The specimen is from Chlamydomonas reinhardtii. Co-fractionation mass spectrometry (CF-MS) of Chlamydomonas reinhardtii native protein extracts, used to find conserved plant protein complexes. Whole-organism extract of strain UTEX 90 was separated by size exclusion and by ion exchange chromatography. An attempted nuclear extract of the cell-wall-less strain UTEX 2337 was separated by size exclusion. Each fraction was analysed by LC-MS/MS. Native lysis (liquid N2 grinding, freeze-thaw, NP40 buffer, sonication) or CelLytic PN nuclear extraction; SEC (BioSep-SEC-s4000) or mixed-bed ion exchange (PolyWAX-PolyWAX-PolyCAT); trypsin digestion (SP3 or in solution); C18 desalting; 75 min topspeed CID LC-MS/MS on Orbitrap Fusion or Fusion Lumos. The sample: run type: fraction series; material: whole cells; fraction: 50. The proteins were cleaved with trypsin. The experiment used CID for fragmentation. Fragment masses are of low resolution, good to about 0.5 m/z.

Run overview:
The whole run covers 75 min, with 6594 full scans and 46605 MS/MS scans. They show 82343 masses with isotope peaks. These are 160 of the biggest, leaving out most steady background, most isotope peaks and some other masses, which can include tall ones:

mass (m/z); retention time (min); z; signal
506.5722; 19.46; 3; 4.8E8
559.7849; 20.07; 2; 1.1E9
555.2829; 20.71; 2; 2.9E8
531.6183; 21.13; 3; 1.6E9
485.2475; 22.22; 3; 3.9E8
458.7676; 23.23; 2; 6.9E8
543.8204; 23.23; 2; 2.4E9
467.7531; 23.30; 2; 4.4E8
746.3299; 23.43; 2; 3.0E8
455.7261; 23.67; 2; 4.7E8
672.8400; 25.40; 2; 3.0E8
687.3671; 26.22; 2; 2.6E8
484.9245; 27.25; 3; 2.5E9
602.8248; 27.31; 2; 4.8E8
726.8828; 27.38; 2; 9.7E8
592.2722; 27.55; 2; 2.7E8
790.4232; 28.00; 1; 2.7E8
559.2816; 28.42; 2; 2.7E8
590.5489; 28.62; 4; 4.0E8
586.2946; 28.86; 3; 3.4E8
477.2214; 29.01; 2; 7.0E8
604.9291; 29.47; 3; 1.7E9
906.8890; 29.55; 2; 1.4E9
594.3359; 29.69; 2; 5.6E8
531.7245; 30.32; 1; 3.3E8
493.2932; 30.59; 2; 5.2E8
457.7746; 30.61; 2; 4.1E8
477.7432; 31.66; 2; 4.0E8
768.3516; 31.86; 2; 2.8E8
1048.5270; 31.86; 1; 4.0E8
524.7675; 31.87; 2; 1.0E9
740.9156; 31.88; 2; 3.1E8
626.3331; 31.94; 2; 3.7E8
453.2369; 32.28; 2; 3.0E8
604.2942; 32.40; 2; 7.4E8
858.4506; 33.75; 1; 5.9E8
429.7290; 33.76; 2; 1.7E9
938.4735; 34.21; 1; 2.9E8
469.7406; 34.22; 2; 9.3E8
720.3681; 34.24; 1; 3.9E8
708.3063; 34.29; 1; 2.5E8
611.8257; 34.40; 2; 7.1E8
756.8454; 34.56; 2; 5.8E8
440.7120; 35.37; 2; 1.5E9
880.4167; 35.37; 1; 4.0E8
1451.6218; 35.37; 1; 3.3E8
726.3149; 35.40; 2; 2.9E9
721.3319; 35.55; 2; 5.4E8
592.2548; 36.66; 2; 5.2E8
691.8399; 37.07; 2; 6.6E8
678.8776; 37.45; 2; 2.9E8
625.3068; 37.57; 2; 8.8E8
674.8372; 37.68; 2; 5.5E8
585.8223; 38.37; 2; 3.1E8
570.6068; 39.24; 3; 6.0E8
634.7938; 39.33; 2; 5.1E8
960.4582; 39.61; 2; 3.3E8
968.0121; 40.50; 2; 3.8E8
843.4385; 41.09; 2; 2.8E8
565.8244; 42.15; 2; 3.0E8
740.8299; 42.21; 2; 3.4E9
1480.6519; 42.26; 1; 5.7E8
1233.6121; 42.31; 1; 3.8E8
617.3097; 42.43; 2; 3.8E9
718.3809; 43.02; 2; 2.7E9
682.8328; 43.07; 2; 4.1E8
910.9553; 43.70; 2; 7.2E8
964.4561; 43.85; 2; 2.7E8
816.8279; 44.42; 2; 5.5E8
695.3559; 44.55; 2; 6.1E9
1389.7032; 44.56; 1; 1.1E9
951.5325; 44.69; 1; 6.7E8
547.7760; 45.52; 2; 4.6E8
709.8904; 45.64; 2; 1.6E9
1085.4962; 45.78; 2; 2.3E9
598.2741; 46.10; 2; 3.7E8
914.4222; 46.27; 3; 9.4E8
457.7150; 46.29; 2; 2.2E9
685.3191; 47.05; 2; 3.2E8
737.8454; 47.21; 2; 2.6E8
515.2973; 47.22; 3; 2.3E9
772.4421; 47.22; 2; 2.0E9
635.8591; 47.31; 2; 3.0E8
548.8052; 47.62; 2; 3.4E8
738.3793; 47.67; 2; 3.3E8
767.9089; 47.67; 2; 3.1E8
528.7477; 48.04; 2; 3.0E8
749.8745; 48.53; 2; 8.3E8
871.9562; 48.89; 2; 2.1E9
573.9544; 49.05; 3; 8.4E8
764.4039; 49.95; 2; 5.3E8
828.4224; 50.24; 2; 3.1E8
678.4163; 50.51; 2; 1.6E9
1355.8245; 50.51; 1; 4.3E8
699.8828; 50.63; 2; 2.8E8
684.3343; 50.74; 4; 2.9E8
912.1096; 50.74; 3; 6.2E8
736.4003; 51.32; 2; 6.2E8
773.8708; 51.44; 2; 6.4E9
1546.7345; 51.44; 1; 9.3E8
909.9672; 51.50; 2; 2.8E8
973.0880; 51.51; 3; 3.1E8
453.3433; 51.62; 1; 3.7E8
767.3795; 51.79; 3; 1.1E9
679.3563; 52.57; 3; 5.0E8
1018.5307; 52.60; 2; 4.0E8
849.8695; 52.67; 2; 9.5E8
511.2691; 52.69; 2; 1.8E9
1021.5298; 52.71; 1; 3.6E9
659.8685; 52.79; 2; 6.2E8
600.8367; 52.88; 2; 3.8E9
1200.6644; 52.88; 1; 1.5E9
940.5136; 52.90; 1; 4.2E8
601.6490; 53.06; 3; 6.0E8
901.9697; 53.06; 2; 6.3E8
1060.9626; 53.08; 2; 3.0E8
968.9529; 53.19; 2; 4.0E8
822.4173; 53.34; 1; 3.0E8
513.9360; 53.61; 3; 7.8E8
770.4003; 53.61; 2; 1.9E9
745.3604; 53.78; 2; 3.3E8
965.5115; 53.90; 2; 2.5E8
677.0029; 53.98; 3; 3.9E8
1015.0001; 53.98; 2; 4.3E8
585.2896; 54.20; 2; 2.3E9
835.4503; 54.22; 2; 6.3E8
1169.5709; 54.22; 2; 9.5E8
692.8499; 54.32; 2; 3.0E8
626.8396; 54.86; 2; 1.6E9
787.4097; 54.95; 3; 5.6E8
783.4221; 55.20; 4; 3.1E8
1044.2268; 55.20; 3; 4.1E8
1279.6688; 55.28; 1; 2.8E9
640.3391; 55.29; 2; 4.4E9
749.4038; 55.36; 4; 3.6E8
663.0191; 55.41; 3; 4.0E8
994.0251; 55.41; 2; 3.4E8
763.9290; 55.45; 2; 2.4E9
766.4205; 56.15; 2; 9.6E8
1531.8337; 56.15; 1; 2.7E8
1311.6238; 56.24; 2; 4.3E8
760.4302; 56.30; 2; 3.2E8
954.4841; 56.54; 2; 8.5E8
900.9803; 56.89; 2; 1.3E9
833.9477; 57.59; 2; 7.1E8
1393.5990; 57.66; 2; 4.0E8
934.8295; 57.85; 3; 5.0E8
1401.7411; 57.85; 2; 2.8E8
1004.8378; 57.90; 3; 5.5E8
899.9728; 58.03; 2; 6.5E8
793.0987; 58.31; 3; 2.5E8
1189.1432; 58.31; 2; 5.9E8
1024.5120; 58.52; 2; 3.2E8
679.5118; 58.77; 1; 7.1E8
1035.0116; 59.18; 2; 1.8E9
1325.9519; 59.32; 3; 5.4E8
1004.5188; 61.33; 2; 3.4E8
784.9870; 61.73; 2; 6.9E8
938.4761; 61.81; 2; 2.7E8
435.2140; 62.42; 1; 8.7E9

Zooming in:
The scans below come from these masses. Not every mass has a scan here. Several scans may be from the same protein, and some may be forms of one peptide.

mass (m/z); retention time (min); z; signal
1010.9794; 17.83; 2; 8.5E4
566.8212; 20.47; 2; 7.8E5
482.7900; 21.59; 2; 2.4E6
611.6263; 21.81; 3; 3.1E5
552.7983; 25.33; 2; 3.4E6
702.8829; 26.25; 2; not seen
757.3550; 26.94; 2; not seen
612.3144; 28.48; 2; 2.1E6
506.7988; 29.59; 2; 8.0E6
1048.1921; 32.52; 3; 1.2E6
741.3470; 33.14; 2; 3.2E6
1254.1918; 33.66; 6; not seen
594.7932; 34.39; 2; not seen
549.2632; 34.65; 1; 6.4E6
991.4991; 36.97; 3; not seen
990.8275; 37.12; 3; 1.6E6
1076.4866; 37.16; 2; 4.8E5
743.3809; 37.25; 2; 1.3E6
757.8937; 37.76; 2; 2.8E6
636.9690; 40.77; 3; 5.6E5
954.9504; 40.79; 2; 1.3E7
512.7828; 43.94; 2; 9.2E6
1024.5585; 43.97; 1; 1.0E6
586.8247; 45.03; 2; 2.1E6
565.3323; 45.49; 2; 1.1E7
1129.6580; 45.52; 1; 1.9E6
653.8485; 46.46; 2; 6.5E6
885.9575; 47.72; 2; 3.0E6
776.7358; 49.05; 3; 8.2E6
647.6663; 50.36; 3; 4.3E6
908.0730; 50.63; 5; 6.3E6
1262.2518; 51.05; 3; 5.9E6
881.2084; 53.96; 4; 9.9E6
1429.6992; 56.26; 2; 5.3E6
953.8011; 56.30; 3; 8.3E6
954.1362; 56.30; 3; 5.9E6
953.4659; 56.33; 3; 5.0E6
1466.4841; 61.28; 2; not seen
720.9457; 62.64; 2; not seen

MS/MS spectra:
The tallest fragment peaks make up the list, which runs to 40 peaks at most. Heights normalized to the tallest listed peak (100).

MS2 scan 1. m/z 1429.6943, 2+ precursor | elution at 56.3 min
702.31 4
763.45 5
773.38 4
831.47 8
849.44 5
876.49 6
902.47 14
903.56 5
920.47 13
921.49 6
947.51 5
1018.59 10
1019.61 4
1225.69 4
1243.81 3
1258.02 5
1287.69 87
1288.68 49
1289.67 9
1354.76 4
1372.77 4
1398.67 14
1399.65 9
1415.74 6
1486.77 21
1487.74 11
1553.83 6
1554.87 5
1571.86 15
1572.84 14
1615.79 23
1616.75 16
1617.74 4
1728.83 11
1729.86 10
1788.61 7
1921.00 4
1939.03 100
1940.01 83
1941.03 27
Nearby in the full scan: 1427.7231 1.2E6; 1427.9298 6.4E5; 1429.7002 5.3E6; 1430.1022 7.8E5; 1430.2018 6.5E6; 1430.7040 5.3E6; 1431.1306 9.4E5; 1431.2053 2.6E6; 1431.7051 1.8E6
Ranking:
1. YAEAAETLAPLLEAQPGDAALQEEMAR 90%
Interpreted peaks: 763.45 is y(6) | 831.47 is b(8)-18 | 849.44 is b(8) | 876.49 is y(7) | 902.47 is b(9)-18 | 903.56 is b(9)-18 isotope | 920.47 is b(9) | 947.51 is y(8) | 1018.59 is y(9) | 1019.61 is y(9) isotope | 1225.69 is b(12)-18 | 1243.81 is b(12) | 1287.69 is y(12) | 1288.68 is y(12) isotope | 1354.76 is b(13)-18 | 1372.77 is b(13) | 1398.67 is y(13)-17 | 1399.65 is y(13)-17 isotope | 1415.74 is y(13) | 1486.77 is y(14) | 1487.74 is y(14) isotope | 1553.83 is b(15)-18 | 1571.86 is b(15) | 1572.84 is b(15) isotope | 1615.79 is y(15) | 1616.75 is y(15) isotope | 1728.83 is y(16) | 1729.86 is y(16) isotope | 1921.00 is y(18)-18 | 1939.03 is y(18) | 1940.01 is y(18) isotope

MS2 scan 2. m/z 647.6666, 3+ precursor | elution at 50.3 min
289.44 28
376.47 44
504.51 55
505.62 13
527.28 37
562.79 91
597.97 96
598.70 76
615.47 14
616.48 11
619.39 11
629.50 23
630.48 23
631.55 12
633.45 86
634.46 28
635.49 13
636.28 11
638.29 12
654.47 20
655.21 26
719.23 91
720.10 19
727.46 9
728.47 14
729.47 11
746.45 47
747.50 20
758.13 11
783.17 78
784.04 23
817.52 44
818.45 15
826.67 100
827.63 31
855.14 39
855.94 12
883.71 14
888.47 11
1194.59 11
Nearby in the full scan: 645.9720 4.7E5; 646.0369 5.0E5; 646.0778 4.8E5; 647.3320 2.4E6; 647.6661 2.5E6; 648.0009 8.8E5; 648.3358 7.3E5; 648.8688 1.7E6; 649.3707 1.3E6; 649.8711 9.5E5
Ranking:
1. RPADALLDAEAALEQSGGR picked at isotope +1 99%
Interpreted peaks: 289.44 is y(3) | 376.47 is y(4) | 504.51 is y(5) | 505.62 is y(5) isotope | 597.97 is b(12)^2+ | 615.47 is y(6)-18 | 633.45 is y(6) | 634.46 is y(6) isotope | 654.47 is b(13)^2+ | 719.23 is b(14)^2+ | 728.47 is y(7)-18 | 746.45 is y(7) | 747.50 is y(7) isotope | 783.17 is b(15)^2+ | 817.52 is y(8) | 818.45 is y(8) isotope | 826.67 is b(16)^2+ | 855.14 is b(17)^2+ | 883.71 is b(18)^2+ or y(18)-18^2+ | 888.47 is y(9) | 1194.59 is b(12)

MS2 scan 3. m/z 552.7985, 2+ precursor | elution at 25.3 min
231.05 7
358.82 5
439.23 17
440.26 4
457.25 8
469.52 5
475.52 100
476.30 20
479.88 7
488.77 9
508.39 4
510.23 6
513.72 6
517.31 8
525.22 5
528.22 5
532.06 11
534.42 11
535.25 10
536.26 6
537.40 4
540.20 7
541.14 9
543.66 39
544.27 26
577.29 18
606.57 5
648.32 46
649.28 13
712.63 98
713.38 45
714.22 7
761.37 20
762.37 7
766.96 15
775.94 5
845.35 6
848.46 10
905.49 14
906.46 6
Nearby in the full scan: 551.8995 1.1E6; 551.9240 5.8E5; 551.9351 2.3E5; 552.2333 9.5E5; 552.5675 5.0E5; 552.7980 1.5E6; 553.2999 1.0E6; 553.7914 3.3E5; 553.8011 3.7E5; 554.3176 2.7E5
Ranking:
1. AGAGSIATSELK 99%
Interpreted peaks: 439.23 is b(6)-18 | 440.26 is b(6)-18 isotope | 457.25 is b(6) | 476.30 is y(4) | 488.77 is y(10)^2+ | 510.23 is b(7)-18 | 517.31 is y(11)^2+ | 528.22 is b(7) | 543.66 is precursor-18^2+ | 577.29 is y(5) | 648.32 is y(6) | 649.28 is y(6) isotope | 761.37 is y(7) | 762.37 is y(7) isotope | 845.35 is b(10) | 848.46 is y(8) | 905.49 is y(9) | 906.46 is y(9) isotope

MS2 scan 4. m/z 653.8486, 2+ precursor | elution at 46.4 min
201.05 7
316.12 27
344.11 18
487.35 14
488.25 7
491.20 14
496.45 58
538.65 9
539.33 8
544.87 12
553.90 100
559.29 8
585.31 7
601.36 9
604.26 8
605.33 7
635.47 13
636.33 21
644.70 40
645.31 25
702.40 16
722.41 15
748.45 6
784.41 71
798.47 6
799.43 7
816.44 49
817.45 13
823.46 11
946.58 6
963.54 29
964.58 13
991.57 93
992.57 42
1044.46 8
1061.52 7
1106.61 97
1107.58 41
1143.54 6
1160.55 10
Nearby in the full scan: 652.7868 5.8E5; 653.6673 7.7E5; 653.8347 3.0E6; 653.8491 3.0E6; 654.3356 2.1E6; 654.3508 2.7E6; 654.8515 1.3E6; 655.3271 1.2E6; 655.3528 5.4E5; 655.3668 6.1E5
Ranking:
1. SIDPATYAEVIK 99%
Interpreted peaks: 201.05 is b(2) | 316.12 is b(3) | 487.35 is y(9)-18^2+ | 496.45 is y(9)^2+ | 544.87 is y(10)-18^2+ | 553.90 is y(10)^2+ | 559.29 is y(5) | 585.31 is b(6) | 601.36 is y(11)-18^2+ | 644.70 is precursor-18^2+ | 722.41 is y(6) | 748.45 is b(7) | 823.46 is y(7) | 991.57 is y(9) | 992.57 is y(9) isotope | 1106.61 is y(10) | 1107.58 is y(10) isotope | 1143.54 is b(11)-17 | 1160.55 is b(11)

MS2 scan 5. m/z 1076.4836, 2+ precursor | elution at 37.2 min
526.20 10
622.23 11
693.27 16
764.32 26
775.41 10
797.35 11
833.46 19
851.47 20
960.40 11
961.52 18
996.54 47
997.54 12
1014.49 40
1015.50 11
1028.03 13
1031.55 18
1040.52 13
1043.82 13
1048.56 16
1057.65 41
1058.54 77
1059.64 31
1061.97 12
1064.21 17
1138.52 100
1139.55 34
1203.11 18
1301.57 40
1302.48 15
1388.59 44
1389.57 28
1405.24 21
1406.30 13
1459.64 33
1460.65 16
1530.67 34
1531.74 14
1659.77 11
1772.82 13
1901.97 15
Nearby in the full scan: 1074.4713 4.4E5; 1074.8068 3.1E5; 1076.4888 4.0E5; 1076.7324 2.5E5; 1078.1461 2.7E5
Ranking:
1. IHELEAASYPEDEAATYDK 90%
Interpreted peaks: 526.20 is y(4) | 622.23 is b(5) | 693.27 is b(6) | 764.32 is b(7) | 797.35 is y(7) | 833.46 is b(8)-18 | 851.47 is b(8) | 996.54 is b(9)-18 | 997.54 is b(9)-18 isotope | 1014.49 is b(9) | 1015.50 is b(9) isotope | 1138.52 is y(10) | 1139.55 is y(10) isotope | 1301.57 is y(11) | 1302.48 is y(11) isotope | 1388.59 is y(12) | 1389.57 is y(12) isotope | 1459.64 is y(13) | 1460.65 is y(13) isotope | 1530.67 is y(14) | 1531.74 is y(14) isotope | 1659.77 is y(15) | 1772.82 is y(16) | 1901.97 is y(17)

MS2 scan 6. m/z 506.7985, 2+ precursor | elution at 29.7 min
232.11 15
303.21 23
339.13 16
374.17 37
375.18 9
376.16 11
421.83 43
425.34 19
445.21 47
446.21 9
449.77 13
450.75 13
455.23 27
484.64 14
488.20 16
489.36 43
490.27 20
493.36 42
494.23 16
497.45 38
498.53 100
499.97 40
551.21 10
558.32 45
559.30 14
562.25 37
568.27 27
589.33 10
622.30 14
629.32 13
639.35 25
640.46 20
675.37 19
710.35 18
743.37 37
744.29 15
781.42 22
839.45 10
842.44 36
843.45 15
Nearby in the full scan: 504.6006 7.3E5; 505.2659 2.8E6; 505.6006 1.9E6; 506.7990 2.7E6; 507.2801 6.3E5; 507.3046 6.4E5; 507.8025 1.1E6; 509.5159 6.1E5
Ranking:
1. AVVNALAAAGR 99%
Interpreted peaks: 232.11 is y(2) | 303.21 is y(3) | 374.17 is y(4) | 375.18 is y(4) isotope | 421.83 is y(9)^2+ | 445.21 is y(5) | 446.21 is y(5) isotope | 455.23 is b(5) | 497.45 is precursor-18^2+ | 551.21 is b(6)-17 | 558.32 is y(6) | 559.30 is y(6) isotope | 568.27 is b(6) | 622.30 is b(7)-17 | 629.32 is y(7) | 639.35 is b(7) | 710.35 is b(8) | 743.37 is y(8) | 744.29 is y(8) isotope | 781.42 is b(9) | 842.44 is y(9) | 843.45 is y(9) isotope

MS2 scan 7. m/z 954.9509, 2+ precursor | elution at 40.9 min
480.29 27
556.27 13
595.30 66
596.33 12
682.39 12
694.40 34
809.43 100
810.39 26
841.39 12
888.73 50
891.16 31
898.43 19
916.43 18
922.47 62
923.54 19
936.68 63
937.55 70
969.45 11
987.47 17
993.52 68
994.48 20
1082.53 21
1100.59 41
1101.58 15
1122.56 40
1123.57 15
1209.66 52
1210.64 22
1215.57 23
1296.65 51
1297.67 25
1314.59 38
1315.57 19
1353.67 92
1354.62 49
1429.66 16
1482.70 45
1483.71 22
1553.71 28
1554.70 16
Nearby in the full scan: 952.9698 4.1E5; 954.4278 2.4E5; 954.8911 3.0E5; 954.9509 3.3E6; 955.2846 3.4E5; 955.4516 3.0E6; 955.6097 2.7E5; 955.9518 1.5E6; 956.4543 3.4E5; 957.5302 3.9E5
Ranking:
1. GAVGAAEGSSEALDVDYAAR 99%
Interpreted peaks: 480.29 is y(4) | 556.27 is b(7) | 595.30 is y(5) | 596.33 is y(5) isotope | 682.39 is b(9)-18 | 694.40 is y(6) | 809.43 is y(7) | 810.39 is y(7) isotope | 841.39 is y(17)^2+ | 891.16 is y(18)^2+ | 898.43 is b(11)-18 | 916.43 is b(11) | 922.47 is y(8) | 923.54 is y(8) isotope | 969.45 is b(12)-18 | 987.47 is b(12) | 993.52 is y(9) | 994.48 is y(9) isotope | 1082.53 is b(13)-18 | 1100.59 is b(13) | 1101.58 is b(13) isotope | 1122.56 is y(10) | 1123.57 is y(10) isotope | 1209.66 is y(11) | 1210.64 is y(11) isotope | 1215.57 is b(14) | 1296.65 is y(12) | 1297.67 is y(12) isotope | 1314.59 is b(15) | 1315.57 is b(15) isotope | 1353.67 is y(13) | 1354.62 is y(13) isotope | 1429.66 is b(16) | 1482.70 is y(14) | 1483.71 is y(14) isotope | 1553.71 is y(15) | 1554.70 is y(15) isotope

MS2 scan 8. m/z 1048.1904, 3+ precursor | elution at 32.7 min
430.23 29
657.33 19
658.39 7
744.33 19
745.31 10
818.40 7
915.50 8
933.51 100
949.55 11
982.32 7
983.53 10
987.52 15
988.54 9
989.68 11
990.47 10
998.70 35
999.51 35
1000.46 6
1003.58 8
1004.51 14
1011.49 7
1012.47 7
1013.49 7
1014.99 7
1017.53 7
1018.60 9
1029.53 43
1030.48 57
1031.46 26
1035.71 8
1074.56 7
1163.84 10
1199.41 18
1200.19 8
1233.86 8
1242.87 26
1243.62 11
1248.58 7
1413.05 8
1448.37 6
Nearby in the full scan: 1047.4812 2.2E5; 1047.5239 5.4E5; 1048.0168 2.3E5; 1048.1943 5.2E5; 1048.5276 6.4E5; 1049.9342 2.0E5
Ranking:
1. AASKPAAAAAAAPAAAAAATSGTASSSGDASPTAAAAR picked at isotope +2 60%
Interpreted peaks: 657.33 is y(7) | 658.39 is y(7) isotope | 744.33 is y(8) | 745.31 is y(8) isotope | 987.52 is y(11) | 988.54 is y(11) isotope | 1074.56 is y(12) | 1163.84 is b(29)^2+ | 1199.41 is b(30)^2+ | 1242.87 is b(31)^2+ | 1248.58 is y(14) | 1413.05 is b(35)^2+ | 1448.37 is b(36)^2+

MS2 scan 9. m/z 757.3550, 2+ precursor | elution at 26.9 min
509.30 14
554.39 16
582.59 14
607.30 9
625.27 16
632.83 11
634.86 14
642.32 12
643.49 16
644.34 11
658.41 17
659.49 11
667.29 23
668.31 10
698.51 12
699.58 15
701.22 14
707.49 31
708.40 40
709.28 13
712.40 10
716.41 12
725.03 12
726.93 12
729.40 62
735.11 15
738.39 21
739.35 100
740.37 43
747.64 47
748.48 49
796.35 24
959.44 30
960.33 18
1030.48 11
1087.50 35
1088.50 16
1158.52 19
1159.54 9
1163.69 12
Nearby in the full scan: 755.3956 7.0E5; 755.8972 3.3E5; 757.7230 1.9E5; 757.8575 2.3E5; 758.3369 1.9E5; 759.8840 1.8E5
Ranking:
1. LNQAGAYESAYGNR 99%
Interpreted peaks: 509.30 is y(4) | 667.29 is y(6) | 668.31 is y(6) isotope | 748.48 is precursor-18^2+ | 796.35 is y(7) | 959.44 is y(8) | 960.33 is y(8) isotope | 1030.48 is y(9) | 1087.50 is y(10) | 1088.50 is y(10) isotope | 1158.52 is y(11) | 1159.54 is y(11) isotope

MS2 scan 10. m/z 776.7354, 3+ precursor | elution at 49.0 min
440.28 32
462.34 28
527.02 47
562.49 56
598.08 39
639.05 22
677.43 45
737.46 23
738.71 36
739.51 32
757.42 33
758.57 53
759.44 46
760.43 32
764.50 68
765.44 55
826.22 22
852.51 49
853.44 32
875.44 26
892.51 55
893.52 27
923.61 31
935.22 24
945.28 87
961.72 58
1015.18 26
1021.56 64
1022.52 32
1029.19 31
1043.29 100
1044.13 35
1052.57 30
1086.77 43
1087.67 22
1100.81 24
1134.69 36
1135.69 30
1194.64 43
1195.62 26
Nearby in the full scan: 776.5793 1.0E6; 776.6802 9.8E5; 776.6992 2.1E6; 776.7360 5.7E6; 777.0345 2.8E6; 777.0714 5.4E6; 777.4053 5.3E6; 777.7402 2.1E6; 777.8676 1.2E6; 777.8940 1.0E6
Ranking:
1. RPADALLDAEAALEQSGGRYPK 99%
Interpreted peaks: 440.28 is b(4) | 462.34 is b(9)^2+ | 527.02 is b(10)^2+ | 562.49 is b(11)^2+ | 598.08 is b(12)^2+ | 639.05 is y(12)^2+ | 677.43 is y(6) | 737.46 is b(7) | 764.50 is y(7) | 826.22 is b(16)^2+ | 852.51 is b(8) | 853.44 is b(8) isotope | 875.44 is y(8)-17 | 892.51 is y(8) | 893.52 is y(8) isotope | 923.61 is b(9) | 945.28 is y(18)^2+ | 961.72 is b(19)^2+ | 1021.56 is y(9) | 1022.52 is y(9) isotope | 1043.29 is b(20)^2+ | 1052.57 is b(10) | 1086.77 is y(21)^2+ | 1134.69 is y(10) | 1135.69 is y(10) isotope | 1194.64 is b(12) | 1195.62 is b(12) isotope

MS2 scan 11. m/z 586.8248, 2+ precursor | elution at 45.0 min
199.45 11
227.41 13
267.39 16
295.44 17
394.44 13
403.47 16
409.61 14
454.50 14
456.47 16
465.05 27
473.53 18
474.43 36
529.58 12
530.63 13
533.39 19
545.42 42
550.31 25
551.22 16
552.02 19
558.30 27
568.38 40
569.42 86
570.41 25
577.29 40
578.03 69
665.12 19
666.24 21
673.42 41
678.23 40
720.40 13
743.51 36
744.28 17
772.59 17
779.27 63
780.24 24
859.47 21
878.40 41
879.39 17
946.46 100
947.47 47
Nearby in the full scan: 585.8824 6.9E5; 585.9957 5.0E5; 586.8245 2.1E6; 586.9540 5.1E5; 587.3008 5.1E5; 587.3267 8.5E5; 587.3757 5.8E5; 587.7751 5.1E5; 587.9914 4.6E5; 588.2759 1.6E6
Ranking:
1. LLSWQAAVER 99%
Interpreted peaks: 227.41 is b(2) | 403.47 is y(3) | 474.43 is y(4) | 530.63 is y(9)^2+ | 545.42 is y(5) | 578.03 is precursor-18^2+ | 673.42 is y(6) | 859.47 is y(7) | 946.46 is y(8) | 947.47 is y(8) isotope

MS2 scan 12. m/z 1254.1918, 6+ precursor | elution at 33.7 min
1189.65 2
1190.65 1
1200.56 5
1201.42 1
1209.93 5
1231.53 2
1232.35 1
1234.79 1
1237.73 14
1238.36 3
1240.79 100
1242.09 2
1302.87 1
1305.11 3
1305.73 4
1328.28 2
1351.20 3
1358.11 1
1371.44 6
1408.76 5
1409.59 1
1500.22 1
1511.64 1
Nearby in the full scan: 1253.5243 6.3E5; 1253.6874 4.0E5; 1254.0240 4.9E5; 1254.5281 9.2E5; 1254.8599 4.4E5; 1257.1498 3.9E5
Ranking: no confident match

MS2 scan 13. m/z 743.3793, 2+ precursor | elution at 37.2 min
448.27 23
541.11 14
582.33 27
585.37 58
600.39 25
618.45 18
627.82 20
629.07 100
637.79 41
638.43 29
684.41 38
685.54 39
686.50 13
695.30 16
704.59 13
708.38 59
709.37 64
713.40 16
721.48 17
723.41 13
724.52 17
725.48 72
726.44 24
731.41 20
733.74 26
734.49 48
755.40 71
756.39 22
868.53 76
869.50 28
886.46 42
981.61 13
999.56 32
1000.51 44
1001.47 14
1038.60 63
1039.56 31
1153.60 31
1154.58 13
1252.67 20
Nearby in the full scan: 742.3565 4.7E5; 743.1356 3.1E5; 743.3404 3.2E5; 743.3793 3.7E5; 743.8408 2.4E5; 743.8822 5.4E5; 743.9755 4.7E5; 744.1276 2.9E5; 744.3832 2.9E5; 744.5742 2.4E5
Ranking: no confident match

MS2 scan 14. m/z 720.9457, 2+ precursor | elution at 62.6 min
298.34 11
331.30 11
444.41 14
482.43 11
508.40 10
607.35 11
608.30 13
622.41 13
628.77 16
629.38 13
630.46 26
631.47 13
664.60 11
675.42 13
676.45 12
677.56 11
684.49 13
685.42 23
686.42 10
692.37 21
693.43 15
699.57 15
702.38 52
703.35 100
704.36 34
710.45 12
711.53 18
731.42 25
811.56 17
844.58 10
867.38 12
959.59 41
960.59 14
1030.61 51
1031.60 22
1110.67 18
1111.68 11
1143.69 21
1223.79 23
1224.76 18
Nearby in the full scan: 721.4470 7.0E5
Ranking:
1. ALLLADLTWLLAK 99%
Interpreted peaks: 298.34 is b(3) | 331.30 is y(3) | 444.41 is y(4) | 482.43 is b(5) | 630.46 is y(5) | 631.47 is y(5) isotope | 685.42 is y(12)^2+ | 710.45 is b(7) | 731.42 is y(6) | 811.56 is b(8) | 844.58 is y(7) | 959.59 is y(8) | 960.59 is y(8) isotope | 1030.61 is y(9) | 1031.60 is y(9) isotope | 1110.67 is b(10) | 1111.68 is b(10) isotope | 1143.69 is y(10) | 1223.79 is b(11) | 1224.76 is b(11) isotope

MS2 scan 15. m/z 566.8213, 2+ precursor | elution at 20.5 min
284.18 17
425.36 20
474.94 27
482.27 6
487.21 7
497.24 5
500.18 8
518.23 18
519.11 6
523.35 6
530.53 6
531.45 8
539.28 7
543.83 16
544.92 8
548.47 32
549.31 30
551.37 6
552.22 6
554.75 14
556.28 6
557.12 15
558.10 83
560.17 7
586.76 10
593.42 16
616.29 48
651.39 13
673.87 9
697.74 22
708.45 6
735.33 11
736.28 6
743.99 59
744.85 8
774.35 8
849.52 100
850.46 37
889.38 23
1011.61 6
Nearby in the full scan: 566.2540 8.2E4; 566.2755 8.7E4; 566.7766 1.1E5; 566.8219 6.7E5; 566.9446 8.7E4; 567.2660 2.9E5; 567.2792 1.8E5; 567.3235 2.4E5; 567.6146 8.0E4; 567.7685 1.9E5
Ranking:
1. SPVPTPAPAPAK 90%
Interpreted peaks: 284.18 is b(3) | 425.36 is y(9)^2+ | 474.94 is y(10)^2+ | 482.27 is b(5) | 523.35 is y(11)^2+ | 551.37 is a(6) | 558.10 is precursor-18^2+ | 651.39 is y(7) | 735.33 is y(8)-17 | 736.28 is y(8)-17 isotope | 849.52 is y(9) | 850.46 is y(9) isotope

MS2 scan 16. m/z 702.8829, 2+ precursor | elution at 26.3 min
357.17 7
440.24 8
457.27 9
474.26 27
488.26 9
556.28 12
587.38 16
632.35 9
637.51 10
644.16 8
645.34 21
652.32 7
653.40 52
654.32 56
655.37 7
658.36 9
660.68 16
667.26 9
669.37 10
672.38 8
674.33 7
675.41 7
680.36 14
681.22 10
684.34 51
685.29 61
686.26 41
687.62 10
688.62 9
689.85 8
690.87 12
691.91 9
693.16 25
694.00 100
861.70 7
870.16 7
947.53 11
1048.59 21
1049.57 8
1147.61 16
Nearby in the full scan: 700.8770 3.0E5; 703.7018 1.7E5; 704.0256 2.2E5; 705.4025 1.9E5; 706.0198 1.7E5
Ranking:
1. EKVTSGDVITIDK 90%
Interpreted peaks: 440.24 is b(4)-18 | 474.26 is y(9)^2+ | 694.00 is precursor-18^2+ | 947.53 is y(9) | 1048.59 is y(10) | 1049.57 is y(10) isotope | 1147.61 is y(11)

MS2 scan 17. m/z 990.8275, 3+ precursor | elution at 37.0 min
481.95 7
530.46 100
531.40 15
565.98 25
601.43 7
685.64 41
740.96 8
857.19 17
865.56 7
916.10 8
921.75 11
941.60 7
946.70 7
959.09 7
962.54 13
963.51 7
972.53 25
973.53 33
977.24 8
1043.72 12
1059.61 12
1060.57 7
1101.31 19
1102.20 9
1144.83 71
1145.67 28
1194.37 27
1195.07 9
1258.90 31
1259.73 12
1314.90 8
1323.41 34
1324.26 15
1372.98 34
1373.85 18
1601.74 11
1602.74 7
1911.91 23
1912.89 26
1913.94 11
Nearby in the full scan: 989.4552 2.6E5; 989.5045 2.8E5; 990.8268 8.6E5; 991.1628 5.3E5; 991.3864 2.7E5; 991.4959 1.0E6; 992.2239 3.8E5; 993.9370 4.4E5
Ranking:
1. ILVEEVSDDEEGGTQPAAAPPPRPEPAAK 99%
Interpreted peaks: 481.95 is y(9)^2+ | 530.46 is y(10)^2+ | 565.98 is y(11)^2+ or y(18)-18^3+ | 601.43 is y(12)^2+ | 685.64 is y(14)^2+ | 857.19 is y(18)^2+ | 865.56 is y(8) | 921.75 is y(19)^2+ | 962.54 is y(9) | 963.51 is y(9) isotope | 972.53 is a(9) | 977.24 is y(20)-18^2+ | 1043.72 is y(21)^2+ | 1059.61 is y(10) | 1060.57 is y(10) isotope | 1101.31 is y(22)^2+ | 1144.83 is y(23)^2+ | 1194.37 is y(24)^2+ | 1258.90 is y(25)^2+ | 1323.41 is y(26)^2+ | 1372.98 is y(27)^2+ | 1601.74 is b(15) | 1602.74 is b(15) isotope | 1911.91 is b(19) | 1912.89 is b(19) isotope

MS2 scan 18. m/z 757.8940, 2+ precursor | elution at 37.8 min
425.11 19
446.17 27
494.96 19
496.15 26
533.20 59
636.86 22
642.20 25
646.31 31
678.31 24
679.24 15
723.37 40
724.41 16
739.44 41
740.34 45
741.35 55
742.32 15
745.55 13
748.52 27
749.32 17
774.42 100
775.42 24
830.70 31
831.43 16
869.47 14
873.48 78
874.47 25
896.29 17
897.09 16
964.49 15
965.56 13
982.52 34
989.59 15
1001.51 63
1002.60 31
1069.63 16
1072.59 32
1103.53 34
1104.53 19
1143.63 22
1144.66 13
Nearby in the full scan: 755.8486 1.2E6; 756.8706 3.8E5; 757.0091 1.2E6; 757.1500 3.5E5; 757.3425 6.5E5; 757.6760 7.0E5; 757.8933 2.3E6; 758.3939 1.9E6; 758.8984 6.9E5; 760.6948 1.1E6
Ranking:
1. ELEAAQVQLSEAAR 99%
Interpreted peaks: 425.11 is b(4)-18 | 446.17 is y(4) | 496.15 is b(5)-18 | 533.20 is y(5) | 636.86 is y(12)^2+ | 642.20 is b(6) | 646.31 is y(6) | 723.37 is b(7)-18 | 724.41 is b(7)-18 isotope | 741.35 is b(7) | 742.32 is b(7) isotope | 774.42 is y(7) | 775.42 is y(7) isotope | 869.47 is b(8) | 873.48 is y(8) | 874.47 is y(8) isotope | 964.49 is b(9)-18 | 982.52 is b(9) | 1001.51 is y(9) | 1002.60 is y(9) isotope | 1069.63 is b(10) | 1072.59 is y(10) | 1143.63 is y(11) | 1144.66 is y(11) isotope

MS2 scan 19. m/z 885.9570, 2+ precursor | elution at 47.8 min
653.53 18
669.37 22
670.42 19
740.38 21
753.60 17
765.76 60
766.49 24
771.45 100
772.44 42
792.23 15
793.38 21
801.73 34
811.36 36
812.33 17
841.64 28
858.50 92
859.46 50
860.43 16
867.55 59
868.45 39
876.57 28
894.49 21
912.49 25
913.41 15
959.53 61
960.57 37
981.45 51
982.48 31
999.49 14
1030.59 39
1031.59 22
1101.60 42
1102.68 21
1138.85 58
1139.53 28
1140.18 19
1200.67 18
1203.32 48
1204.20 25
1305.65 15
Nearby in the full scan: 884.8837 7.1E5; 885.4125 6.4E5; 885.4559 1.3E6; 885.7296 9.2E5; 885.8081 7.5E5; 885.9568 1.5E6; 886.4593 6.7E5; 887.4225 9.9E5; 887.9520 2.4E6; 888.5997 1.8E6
Ranking:
1. AYTAYVAATSPDLTGIR picked at isotope +1 90%
Interpreted peaks: 669.37 is b(6) | 740.38 is b(7) | 771.45 is y(7) | 772.44 is y(7) isotope | 793.38 is b(8)-18 | 811.36 is b(8) | 812.33 is b(8) isotope | 858.50 is y(8) | 859.46 is y(8) isotope | 876.57 is precursor-18^2+ | 894.49 is b(9)-18 | 912.49 is b(9) | 913.41 is b(9) isotope | 959.53 is y(9) | 960.57 is y(9) isotope | 981.45 is b(10)-18 | 982.48 is b(10)-18 isotope | 999.49 is b(10) | 1030.59 is y(10) | 1031.59 is y(10) isotope | 1101.60 is y(11) | 1102.68 is y(11) isotope | 1200.67 is y(12)

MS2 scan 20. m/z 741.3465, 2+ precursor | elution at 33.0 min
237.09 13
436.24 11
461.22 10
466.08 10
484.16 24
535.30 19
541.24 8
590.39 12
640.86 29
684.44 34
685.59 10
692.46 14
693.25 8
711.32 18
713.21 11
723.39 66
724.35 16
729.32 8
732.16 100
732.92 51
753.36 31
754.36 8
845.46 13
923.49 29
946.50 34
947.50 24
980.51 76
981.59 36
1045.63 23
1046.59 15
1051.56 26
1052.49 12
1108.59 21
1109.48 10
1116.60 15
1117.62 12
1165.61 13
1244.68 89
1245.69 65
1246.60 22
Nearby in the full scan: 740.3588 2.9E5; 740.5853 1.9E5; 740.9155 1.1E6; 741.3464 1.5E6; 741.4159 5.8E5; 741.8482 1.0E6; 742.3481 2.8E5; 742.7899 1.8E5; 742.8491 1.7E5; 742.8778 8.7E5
Ranking:
1. GGSN[Deamidated]GGAGGLYEAATAK 98%
Interpreted peaks: 461.22 is y(5) | 484.16 is b(7)-18 | 541.24 is b(8)-18 | 590.39 is y(6) | 640.86 is y(14)^2+ | 684.44 is y(15)^2+ | 711.32 is b(10)-18 | 729.32 is b(10) | 732.16 is precursor-18^2+ | 753.36 is y(7) | 754.36 is y(7) isotope | 923.49 is y(9) | 980.51 is y(10) | 981.59 is y(10) isotope | 1051.56 is y(11) | 1052.49 is y(11) isotope | 1108.59 is y(12) | 1109.48 is y(12) isotope | 1165.61 is y(13)

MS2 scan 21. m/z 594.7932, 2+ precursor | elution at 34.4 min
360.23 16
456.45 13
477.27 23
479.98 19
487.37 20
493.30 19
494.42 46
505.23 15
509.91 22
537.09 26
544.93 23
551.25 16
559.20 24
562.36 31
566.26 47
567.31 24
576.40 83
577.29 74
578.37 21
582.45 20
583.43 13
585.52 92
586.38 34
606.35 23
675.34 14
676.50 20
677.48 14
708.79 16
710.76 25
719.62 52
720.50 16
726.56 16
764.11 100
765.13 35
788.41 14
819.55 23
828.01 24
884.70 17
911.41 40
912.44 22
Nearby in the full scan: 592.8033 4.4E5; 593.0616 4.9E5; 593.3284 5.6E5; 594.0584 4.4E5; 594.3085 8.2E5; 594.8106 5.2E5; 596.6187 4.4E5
Ranking: unidentified

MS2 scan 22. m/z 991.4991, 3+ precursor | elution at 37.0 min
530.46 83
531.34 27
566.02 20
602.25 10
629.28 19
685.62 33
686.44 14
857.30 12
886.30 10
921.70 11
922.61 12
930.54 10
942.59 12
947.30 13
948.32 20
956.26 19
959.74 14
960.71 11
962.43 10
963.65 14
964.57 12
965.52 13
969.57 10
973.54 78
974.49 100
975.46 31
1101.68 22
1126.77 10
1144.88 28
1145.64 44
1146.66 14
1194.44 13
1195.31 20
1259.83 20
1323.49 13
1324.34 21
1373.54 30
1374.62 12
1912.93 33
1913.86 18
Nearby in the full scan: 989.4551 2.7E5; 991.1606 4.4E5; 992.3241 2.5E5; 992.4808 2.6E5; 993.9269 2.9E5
Ranking:
1. ILVEEVSDDEEGGTQPAAAPPPRPEPAAK picked at isotope +2 70%
2. ILVEEVSDDEEGGTQ[Deamidated]PAAAPPPRPEPAAK picked at isotope +1 15%
The extra dalton could be deamidation or an isotope peak.
Interpreted peaks (top candidate): 530.46 is y(10)^2+ | 685.62 is y(14)^2+ | 857.30 is y(18)^2+ | 921.70 is y(19)^2+ | 947.30 is y(28)-18^3+ or b(19)-18^2+ | 956.26 is b(19)^2+ | 962.43 is y(9) | 1144.88 is y(23)^2+ | 1194.44 is y(24)^2+ | 1323.49 is y(26)^2+

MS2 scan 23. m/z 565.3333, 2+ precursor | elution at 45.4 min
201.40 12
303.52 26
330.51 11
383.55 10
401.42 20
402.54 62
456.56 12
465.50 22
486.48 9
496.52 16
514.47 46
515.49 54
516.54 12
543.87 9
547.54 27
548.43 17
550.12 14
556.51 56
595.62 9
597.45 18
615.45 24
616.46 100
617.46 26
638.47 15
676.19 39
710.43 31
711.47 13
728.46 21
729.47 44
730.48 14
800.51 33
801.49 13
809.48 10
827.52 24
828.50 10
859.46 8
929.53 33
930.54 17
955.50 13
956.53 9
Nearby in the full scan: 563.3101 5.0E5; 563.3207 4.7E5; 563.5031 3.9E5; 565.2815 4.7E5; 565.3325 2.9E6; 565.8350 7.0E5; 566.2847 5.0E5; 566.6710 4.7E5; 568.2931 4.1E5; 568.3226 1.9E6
Ranking:
1. SLEALTLVQR 99%
Interpreted peaks: 201.40 is b(2) | 330.51 is b(3) | 401.42 is b(4) | 402.54 is y(3) | 465.50 is y(8)^2+ | 514.47 is b(5) | 515.49 is y(4) | 516.54 is y(4) isotope | 556.51 is precursor-18^2+ | 597.45 is b(6)-18 | 615.45 is b(6) | 616.46 is y(5) | 617.46 is y(5) isotope | 710.43 is b(7)-18 | 711.47 is b(7)-18 isotope | 728.46 is b(7) | 729.47 is y(6) | 730.48 is y(6) isotope | 800.51 is y(7) | 801.49 is y(7) isotope | 809.48 is b(8)-18 | 827.52 is b(8) | 828.50 is b(8) isotope | 929.53 is y(8) | 930.54 is y(8) isotope | 955.50 is b(9) | 956.53 is b(9) isotope

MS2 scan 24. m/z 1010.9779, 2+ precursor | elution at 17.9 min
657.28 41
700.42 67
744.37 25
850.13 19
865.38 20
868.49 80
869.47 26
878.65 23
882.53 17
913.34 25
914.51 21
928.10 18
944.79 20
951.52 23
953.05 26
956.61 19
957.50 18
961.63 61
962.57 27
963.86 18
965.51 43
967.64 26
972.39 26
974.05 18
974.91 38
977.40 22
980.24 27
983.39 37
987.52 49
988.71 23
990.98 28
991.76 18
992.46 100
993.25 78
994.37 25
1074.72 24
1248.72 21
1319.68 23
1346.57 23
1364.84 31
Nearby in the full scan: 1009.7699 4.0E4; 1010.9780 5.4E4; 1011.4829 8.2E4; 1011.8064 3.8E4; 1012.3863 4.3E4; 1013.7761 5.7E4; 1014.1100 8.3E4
Ranking:
1. AAAAATSGTASSSGDASPTAAAAR 90%
Interpreted peaks: 657.28 is y(7) | 744.37 is y(8) | 987.52 is y(11) | 988.71 is y(11) isotope | 1074.72 is y(12) | 1248.72 is y(14) | 1319.68 is y(15) | 1346.57 is b(17)-18 | 1364.84 is b(17)

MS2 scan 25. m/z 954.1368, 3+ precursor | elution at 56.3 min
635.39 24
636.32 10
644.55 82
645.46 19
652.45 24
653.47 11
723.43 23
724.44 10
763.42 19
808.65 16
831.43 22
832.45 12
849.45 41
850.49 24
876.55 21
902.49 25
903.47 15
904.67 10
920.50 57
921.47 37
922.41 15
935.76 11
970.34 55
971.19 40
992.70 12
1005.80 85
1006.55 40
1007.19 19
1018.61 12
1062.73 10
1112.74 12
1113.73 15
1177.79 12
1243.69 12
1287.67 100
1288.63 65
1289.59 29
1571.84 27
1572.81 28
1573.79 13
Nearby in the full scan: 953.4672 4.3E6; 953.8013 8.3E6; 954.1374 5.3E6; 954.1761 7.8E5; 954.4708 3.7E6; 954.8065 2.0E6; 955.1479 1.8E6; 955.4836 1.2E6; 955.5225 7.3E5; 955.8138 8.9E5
Ranking:
1. YAEAAETLAPLLEAQPGDAALQEEMAR picked at isotope +2 85%
2. YAEAAETLAPLLEAQ[Deamidated]PGDAALQEEMAR picked at isotope +1 5%
The extra dalton could be deamidation or an isotope peak.
Interpreted peaks (top candidate): 635.39 is y(5) | 636.32 is y(5) isotope | 644.55 is y(12)^2+ | 763.42 is y(6) | 808.65 is y(15)^2+ | 831.43 is b(8)-18 | 832.45 is b(8)-18 isotope | 849.45 is b(8) | 850.49 is b(8) isotope | 876.55 is y(7) | 902.49 is b(9)-18 | 903.47 is b(9)-18 isotope | 920.50 is b(9) | 921.47 is b(9) isotope | 970.34 is y(18)^2+ | 1005.80 is y(19)^2+ | 1018.61 is y(9) | 1112.74 is y(21)^2+ or b(22)^2+ | 1243.69 is b(12) | 1287.67 is y(12) | 1288.63 is y(12) isotope | 1571.84 is b(15) | 1572.81 is b(15) isotope

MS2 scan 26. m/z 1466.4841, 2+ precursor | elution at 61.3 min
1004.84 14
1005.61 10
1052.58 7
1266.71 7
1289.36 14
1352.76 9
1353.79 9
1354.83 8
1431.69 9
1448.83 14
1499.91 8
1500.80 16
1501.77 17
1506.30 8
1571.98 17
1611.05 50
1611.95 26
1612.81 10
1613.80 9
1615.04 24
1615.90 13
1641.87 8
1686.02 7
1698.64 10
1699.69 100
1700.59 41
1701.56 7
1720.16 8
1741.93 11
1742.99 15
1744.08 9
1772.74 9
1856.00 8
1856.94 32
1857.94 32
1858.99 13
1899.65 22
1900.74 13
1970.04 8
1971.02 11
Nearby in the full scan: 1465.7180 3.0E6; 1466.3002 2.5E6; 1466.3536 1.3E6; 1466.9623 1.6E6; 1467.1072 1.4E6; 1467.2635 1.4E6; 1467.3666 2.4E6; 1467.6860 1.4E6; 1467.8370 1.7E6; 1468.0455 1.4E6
Ranking: no confident match

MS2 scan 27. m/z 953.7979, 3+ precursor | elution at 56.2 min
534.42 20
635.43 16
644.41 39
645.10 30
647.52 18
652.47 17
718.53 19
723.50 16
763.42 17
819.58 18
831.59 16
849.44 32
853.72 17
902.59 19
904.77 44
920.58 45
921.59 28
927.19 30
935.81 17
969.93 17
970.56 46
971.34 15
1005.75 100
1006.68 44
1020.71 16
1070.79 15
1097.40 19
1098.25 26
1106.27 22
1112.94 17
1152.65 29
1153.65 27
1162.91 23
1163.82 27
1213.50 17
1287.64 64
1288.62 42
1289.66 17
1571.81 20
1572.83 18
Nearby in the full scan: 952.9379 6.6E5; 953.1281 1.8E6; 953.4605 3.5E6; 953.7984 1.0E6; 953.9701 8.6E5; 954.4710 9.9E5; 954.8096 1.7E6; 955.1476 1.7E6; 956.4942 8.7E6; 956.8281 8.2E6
Ranking:
1. YAEAAETLAPLLEAQ[Deamidated]PGDAALQEEMAR 50%
2. YAEAAETLAPLLEAQPGDAALQEEMAR picked at isotope +1 35%
The extra dalton could be deamidation or an isotope peak.
Interpreted peaks (top candidate): 635.43 is y(5) or b(6) | 644.41 is y(12)^2+ | 763.42 is y(6) | 849.44 is b(8) | 902.59 is b(9)-18 | 920.58 is b(9) | 970.56 is y(18)^2+ | 1005.75 is y(19)^2+ | 1112.94 is y(21)^2+ or b(22)^2+ | 1213.50 is y(23)^2+ | 1287.64 is y(12) | 1288.62 is y(12) isotope

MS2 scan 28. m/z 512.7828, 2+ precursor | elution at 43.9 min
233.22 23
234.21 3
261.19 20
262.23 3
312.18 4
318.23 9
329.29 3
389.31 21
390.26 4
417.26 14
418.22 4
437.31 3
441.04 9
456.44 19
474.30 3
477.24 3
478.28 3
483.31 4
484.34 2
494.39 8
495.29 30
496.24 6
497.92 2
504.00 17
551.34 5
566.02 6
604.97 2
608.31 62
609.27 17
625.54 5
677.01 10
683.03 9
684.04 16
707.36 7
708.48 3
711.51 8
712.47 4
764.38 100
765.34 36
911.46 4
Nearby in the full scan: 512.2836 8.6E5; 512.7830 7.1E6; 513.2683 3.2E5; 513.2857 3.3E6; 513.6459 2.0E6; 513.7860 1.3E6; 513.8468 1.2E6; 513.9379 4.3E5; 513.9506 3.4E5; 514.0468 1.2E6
Ranking:
1. LFGVGNYVR 99%
Interpreted peaks: 233.22 is a(2) | 261.19 is b(2) | 318.23 is b(3) | 389.31 is a(4) | 417.26 is b(4) | 418.22 is b(4) isotope | 437.31 is y(3) | 456.44 is y(8)^2+ | 474.30 is b(5) | 504.00 is precursor-18^2+ | 551.34 is y(4) | 608.31 is y(5) | 609.27 is y(5) isotope | 707.36 is y(6) | 708.48 is y(6) isotope | 764.38 is y(7) | 765.34 is y(7) isotope | 911.46 is y(8)

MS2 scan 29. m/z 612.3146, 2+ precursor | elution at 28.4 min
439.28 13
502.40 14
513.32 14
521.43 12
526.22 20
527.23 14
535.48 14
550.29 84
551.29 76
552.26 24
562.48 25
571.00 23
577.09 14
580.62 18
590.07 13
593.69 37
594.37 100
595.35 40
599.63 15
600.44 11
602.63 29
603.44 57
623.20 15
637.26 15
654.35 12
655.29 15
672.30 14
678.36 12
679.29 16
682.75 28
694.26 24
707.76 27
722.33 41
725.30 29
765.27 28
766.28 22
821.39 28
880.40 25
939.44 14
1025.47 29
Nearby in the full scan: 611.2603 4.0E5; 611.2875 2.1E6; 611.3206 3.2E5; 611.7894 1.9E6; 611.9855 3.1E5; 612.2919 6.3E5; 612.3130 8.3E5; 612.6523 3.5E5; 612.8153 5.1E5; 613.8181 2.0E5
Ranking:
1. VVGFVC[Carbamidomethyl]GTQTR 90%
Interpreted peaks: 502.40 is b(5) | 513.32 is y(9)^2+ | 562.48 is y(5) | 603.44 is precursor-18^2+ | 722.33 is y(6) | 821.39 is y(7) | 1025.47 is y(9)

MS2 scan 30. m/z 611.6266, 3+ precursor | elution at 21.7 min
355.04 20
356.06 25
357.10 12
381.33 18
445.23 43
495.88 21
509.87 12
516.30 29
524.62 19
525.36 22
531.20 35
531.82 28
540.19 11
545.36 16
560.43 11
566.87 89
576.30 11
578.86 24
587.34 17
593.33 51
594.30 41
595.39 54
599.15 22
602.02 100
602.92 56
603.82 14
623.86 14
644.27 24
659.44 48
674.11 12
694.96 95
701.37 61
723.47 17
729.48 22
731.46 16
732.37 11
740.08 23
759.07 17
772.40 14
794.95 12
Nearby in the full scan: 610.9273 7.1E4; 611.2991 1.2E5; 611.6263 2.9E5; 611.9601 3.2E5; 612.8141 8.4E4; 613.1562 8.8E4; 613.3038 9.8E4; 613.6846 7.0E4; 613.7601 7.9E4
Ranking:
1. HGTHEALEDAAGGAAGAAAR 90%
Interpreted peaks: 445.23 is y(5) | 495.88 is b(9)^2+ | 516.30 is y(6) | 531.20 is b(10)^2+ | 566.87 is b(11)^2+ | 587.34 is y(7) | 595.39 is b(12)^2+ | 623.86 is b(13)^2+ | 644.27 is y(8) | 659.44 is b(14)^2+ | 694.96 is b(15)^2+ | 701.37 is y(9) | 723.47 is b(16)^2+ | 759.07 is b(17)^2+ | 772.40 is y(10)

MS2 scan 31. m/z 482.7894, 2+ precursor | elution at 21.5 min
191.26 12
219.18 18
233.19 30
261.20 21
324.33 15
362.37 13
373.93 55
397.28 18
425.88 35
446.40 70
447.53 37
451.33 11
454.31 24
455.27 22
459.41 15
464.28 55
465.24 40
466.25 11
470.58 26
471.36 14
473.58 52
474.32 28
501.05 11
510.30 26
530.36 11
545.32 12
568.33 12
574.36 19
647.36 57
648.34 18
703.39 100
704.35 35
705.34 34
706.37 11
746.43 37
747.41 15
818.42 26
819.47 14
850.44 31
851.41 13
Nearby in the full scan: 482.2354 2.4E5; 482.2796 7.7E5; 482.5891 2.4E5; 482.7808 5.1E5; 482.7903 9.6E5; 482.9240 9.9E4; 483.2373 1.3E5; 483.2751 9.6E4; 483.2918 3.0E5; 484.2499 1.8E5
Ranking:
1. AFVHLHLK 99%
Interpreted peaks: 324.33 is y(5)^2+ | 373.93 is y(6)^2+ | 397.28 is y(3) | 473.58 is precursor-18^2+ | 510.30 is y(4) | 568.33 is b(5) | 647.36 is y(5) | 648.34 is y(5) isotope | 746.43 is y(6) | 747.41 is y(6) isotope | 818.42 is b(7) | 819.47 is b(7) isotope

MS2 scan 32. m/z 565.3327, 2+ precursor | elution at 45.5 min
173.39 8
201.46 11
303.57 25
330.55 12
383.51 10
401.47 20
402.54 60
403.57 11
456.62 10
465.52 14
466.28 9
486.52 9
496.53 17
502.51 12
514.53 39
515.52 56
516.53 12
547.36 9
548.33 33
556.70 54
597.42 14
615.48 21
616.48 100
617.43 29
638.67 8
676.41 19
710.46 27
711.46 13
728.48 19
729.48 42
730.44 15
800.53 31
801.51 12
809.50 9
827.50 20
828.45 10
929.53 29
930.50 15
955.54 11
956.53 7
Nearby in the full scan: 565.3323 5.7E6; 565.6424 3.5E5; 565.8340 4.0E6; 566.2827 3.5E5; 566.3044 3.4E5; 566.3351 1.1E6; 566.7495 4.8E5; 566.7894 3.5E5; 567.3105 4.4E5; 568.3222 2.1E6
Same precursor as scan 23 and at about the same time. The peaks in common include scan 23's b(9), y(3), y(4), y(5), y(6), y(7), y(8) and y(8)^2+.
Ranking:
1. SLEALTLVQR 99%
Interpreted peaks: 173.39 is a(2) | 201.46 is b(2) | 401.47 is b(4) | 402.54 is y(3) | 403.57 is y(3) isotope | 465.52 is y(8)^2+ | 496.53 is b(5)-18 | 514.53 is b(5) | 515.52 is y(4) | 516.53 is y(4) isotope | 556.70 is precursor-18^2+ | 597.42 is b(6)-18 | 615.48 is b(6) | 616.48 is y(5) | 617.43 is y(5) isotope | 710.46 is b(7)-18 | 711.46 is b(7)-18 isotope | 728.48 is b(7) | 729.48 is y(6) | 730.44 is y(6) isotope | 800.53 is y(7) | 801.51 is y(7) isotope | 809.50 is b(8)-18 | 827.50 is b(8) | 828.45 is b(8) isotope | 929.53 is y(8) | 930.50 is y(8) isotope | 955.54 is b(9) | 956.53 is b(9) isotope

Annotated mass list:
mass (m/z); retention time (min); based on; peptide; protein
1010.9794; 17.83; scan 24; AAAAATSGTASSSGDASPTAAAAR; RNA-polymerase II-associated protein 3-like C-terminal domain-containing protein (A0A2K3D5T6)
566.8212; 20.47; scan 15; SPVPTPAPAPAK; RNA-polymerase II-associated protein 3-like C-terminal domain-containing protein (A0A2K3D5T6)
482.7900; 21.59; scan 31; AFVHLHLK; RNA-polymerase II-associated protein 3-like C-terminal domain-containing protein (A0A2K3D5T6)
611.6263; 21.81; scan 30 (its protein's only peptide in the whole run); HGTHEALEDAAGGAAGAAAR; PPIase cyclophilin-type domain-containing protein (A0A2K3CW45) (rests on one peptide)
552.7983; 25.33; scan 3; AGAGSIATSELK; EF-hand domain-containing protein (A8J2Q0)
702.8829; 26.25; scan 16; EKVTSGDVITIDK; RuvB-like helicase (A8II71)
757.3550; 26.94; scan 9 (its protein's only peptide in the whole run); LNQAGAYESAYGNR; F-box domain-containing protein (A0A2K3E3R3) (rests on one peptide)
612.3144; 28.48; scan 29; VVGFVC[Carbamidomethyl]GTQTR; N-acetyltransferase domain-containing protein (A0A2K3CQW6)
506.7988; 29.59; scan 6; AVVNALAAAGR; RNA-polymerase II-associated protein 3-like C-terminal domain-containing protein (A0A2K3D5T6)
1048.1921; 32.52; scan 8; AASKPAAAAAAAPAAAAAATSGTASSSGDASPTAAAAR picked at isotope +2 (uncertain); RNA-polymerase II-associated protein 3-like C-terminal domain-containing protein (A0A2K3D5T6), if the peptide is right
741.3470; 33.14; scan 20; GGSN[Deamidated]GGAGGLYEAATAK; RNA-polymerase II-associated protein 3-like C-terminal domain-containing protein (A0A2K3D5T6)
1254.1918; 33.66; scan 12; unassigned; -
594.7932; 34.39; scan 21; unassigned; -
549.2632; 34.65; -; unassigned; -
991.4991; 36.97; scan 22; ILVEEVSDDEEGGTQPAAAPPPRPEPAAK picked at isotope +2 (uncertain); RNA-polymerase II-associated protein 3-like C-terminal domain-containing protein (A0A2K3D5T6)
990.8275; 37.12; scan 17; ILVEEVSDDEEGGTQPAAAPPPRPEPAAK; RNA-polymerase II-associated protein 3-like C-terminal domain-containing protein (A0A2K3D5T6)
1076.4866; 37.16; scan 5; IHELEAASYPEDEAATYDK; N-acetyltransferase domain-containing protein (A0A2K3CQW6)
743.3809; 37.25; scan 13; unassigned; -
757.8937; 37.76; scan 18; ELEAAQVQLSEAAR; RNA-polymerase II-associated protein 3-like C-terminal domain-containing protein (A0A2K3D5T6)
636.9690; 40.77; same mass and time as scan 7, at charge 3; GAVGAAEGSSEALDVDYAAR; RNA-polymerase II-associated protein 3-like C-terminal domain-containing protein (A0A2K3D5T6)
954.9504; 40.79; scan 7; GAVGAAEGSSEALDVDYAAR; RNA-polymerase II-associated protein 3-like C-terminal domain-containing protein (A0A2K3D5T6)
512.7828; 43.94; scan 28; LFGVGNYVR; RNA-polymerase II-associated protein 3-like C-terminal domain-containing protein (A0A2K3D5T6)
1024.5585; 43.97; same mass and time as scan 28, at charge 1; LFGVGNYVR; RNA-polymerase II-associated protein 3-like C-terminal domain-containing protein (A0A2K3D5T6)
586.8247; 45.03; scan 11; LLSWQAAVER; RNA-polymerase II-associated protein 3-like C-terminal domain-containing protein (A0A2K3D5T6)
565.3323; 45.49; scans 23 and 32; SLEALTLVQR; RNA-polymerase II-associated protein 3-like C-terminal domain-containing protein (A0A2K3D5T6)
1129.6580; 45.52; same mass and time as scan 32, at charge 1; SLEALTLVQR; RNA-polymerase II-associated protein 3-like C-terminal domain-containing protein (A0A2K3D5T6)
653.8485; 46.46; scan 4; SIDPATYAEVIK; RNA-polymerase II-associated protein 3-like C-terminal domain-containing protein (A0A2K3D5T6)
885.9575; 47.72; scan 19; AYTAYVAATSPDLTGIR picked at isotope +1; N-acetyltransferase domain-containing protein (A0A2K3CQW6)
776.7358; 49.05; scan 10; RPADALLDAEAALEQSGGRYPK; RNA-polymerase II-associated protein 3-like C-terminal domain-containing protein (A0A2K3D5T6)
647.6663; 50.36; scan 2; RPADALLDAEAALEQSGGR picked at isotope +1; RNA-polymerase II-associated protein 3-like C-terminal domain-containing protein (A0A2K3D5T6)
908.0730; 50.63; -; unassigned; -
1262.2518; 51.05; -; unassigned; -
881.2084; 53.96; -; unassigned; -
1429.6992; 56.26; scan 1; YAEAAETLAPLLEAQPGDAALQEEMAR; RNA-polymerase II-associated protein 3-like C-terminal domain-containing protein (A0A2K3D5T6)
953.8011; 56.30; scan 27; YAEAAETLAPLLEAQ[Deamidated]PGDAALQEEMAR (uncertain); RNA-polymerase II-associated protein 3-like C-terminal domain-containing protein (A0A2K3D5T6)
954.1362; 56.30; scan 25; YAEAAETLAPLLEAQPGDAALQEEMAR picked at isotope +2; RNA-polymerase II-associated protein 3-like C-terminal domain-containing protein (A0A2K3D5T6)
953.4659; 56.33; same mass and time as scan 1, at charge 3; YAEAAETLAPLLEAQPGDAALQEEMAR; RNA-polymerase II-associated protein 3-like C-terminal domain-containing protein (A0A2K3D5T6)
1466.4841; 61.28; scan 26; unassigned; -
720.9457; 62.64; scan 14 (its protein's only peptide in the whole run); ALLLADLTWLLAK; Uncharacterized protein (A0A2K3DPU1) (rests on one peptide)

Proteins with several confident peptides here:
- Scans 1, 2, 4, 6, 7, 10, 11, 15, 17, 18, 20, 22, 23, 24, 25, 27, 28, 31 and 32: 15 peptides of RNA-polymerase II-associated protein 3-like C-terminal domain-containing protein (CHLRE_12g556100v5, A0A2K3D5T6). These scans cover residues 448-459, 622-635, 724-733, 1158-1166, 1189-1218, 1233-1259, 1292-1320, 1335-1375, 1420-1431, 1448-1477 and 1495-1505 of its 1516 residues. Scan 8 may belong here too.
- Scans 5, 19 and 29: 3 peptides of N-acetyltransferase domain-containing protein (CHLRE_17g729750v5, A0A2K3CQW6). These scans cover residues 5-23, 49-59 and 101-117 of its 166 residues.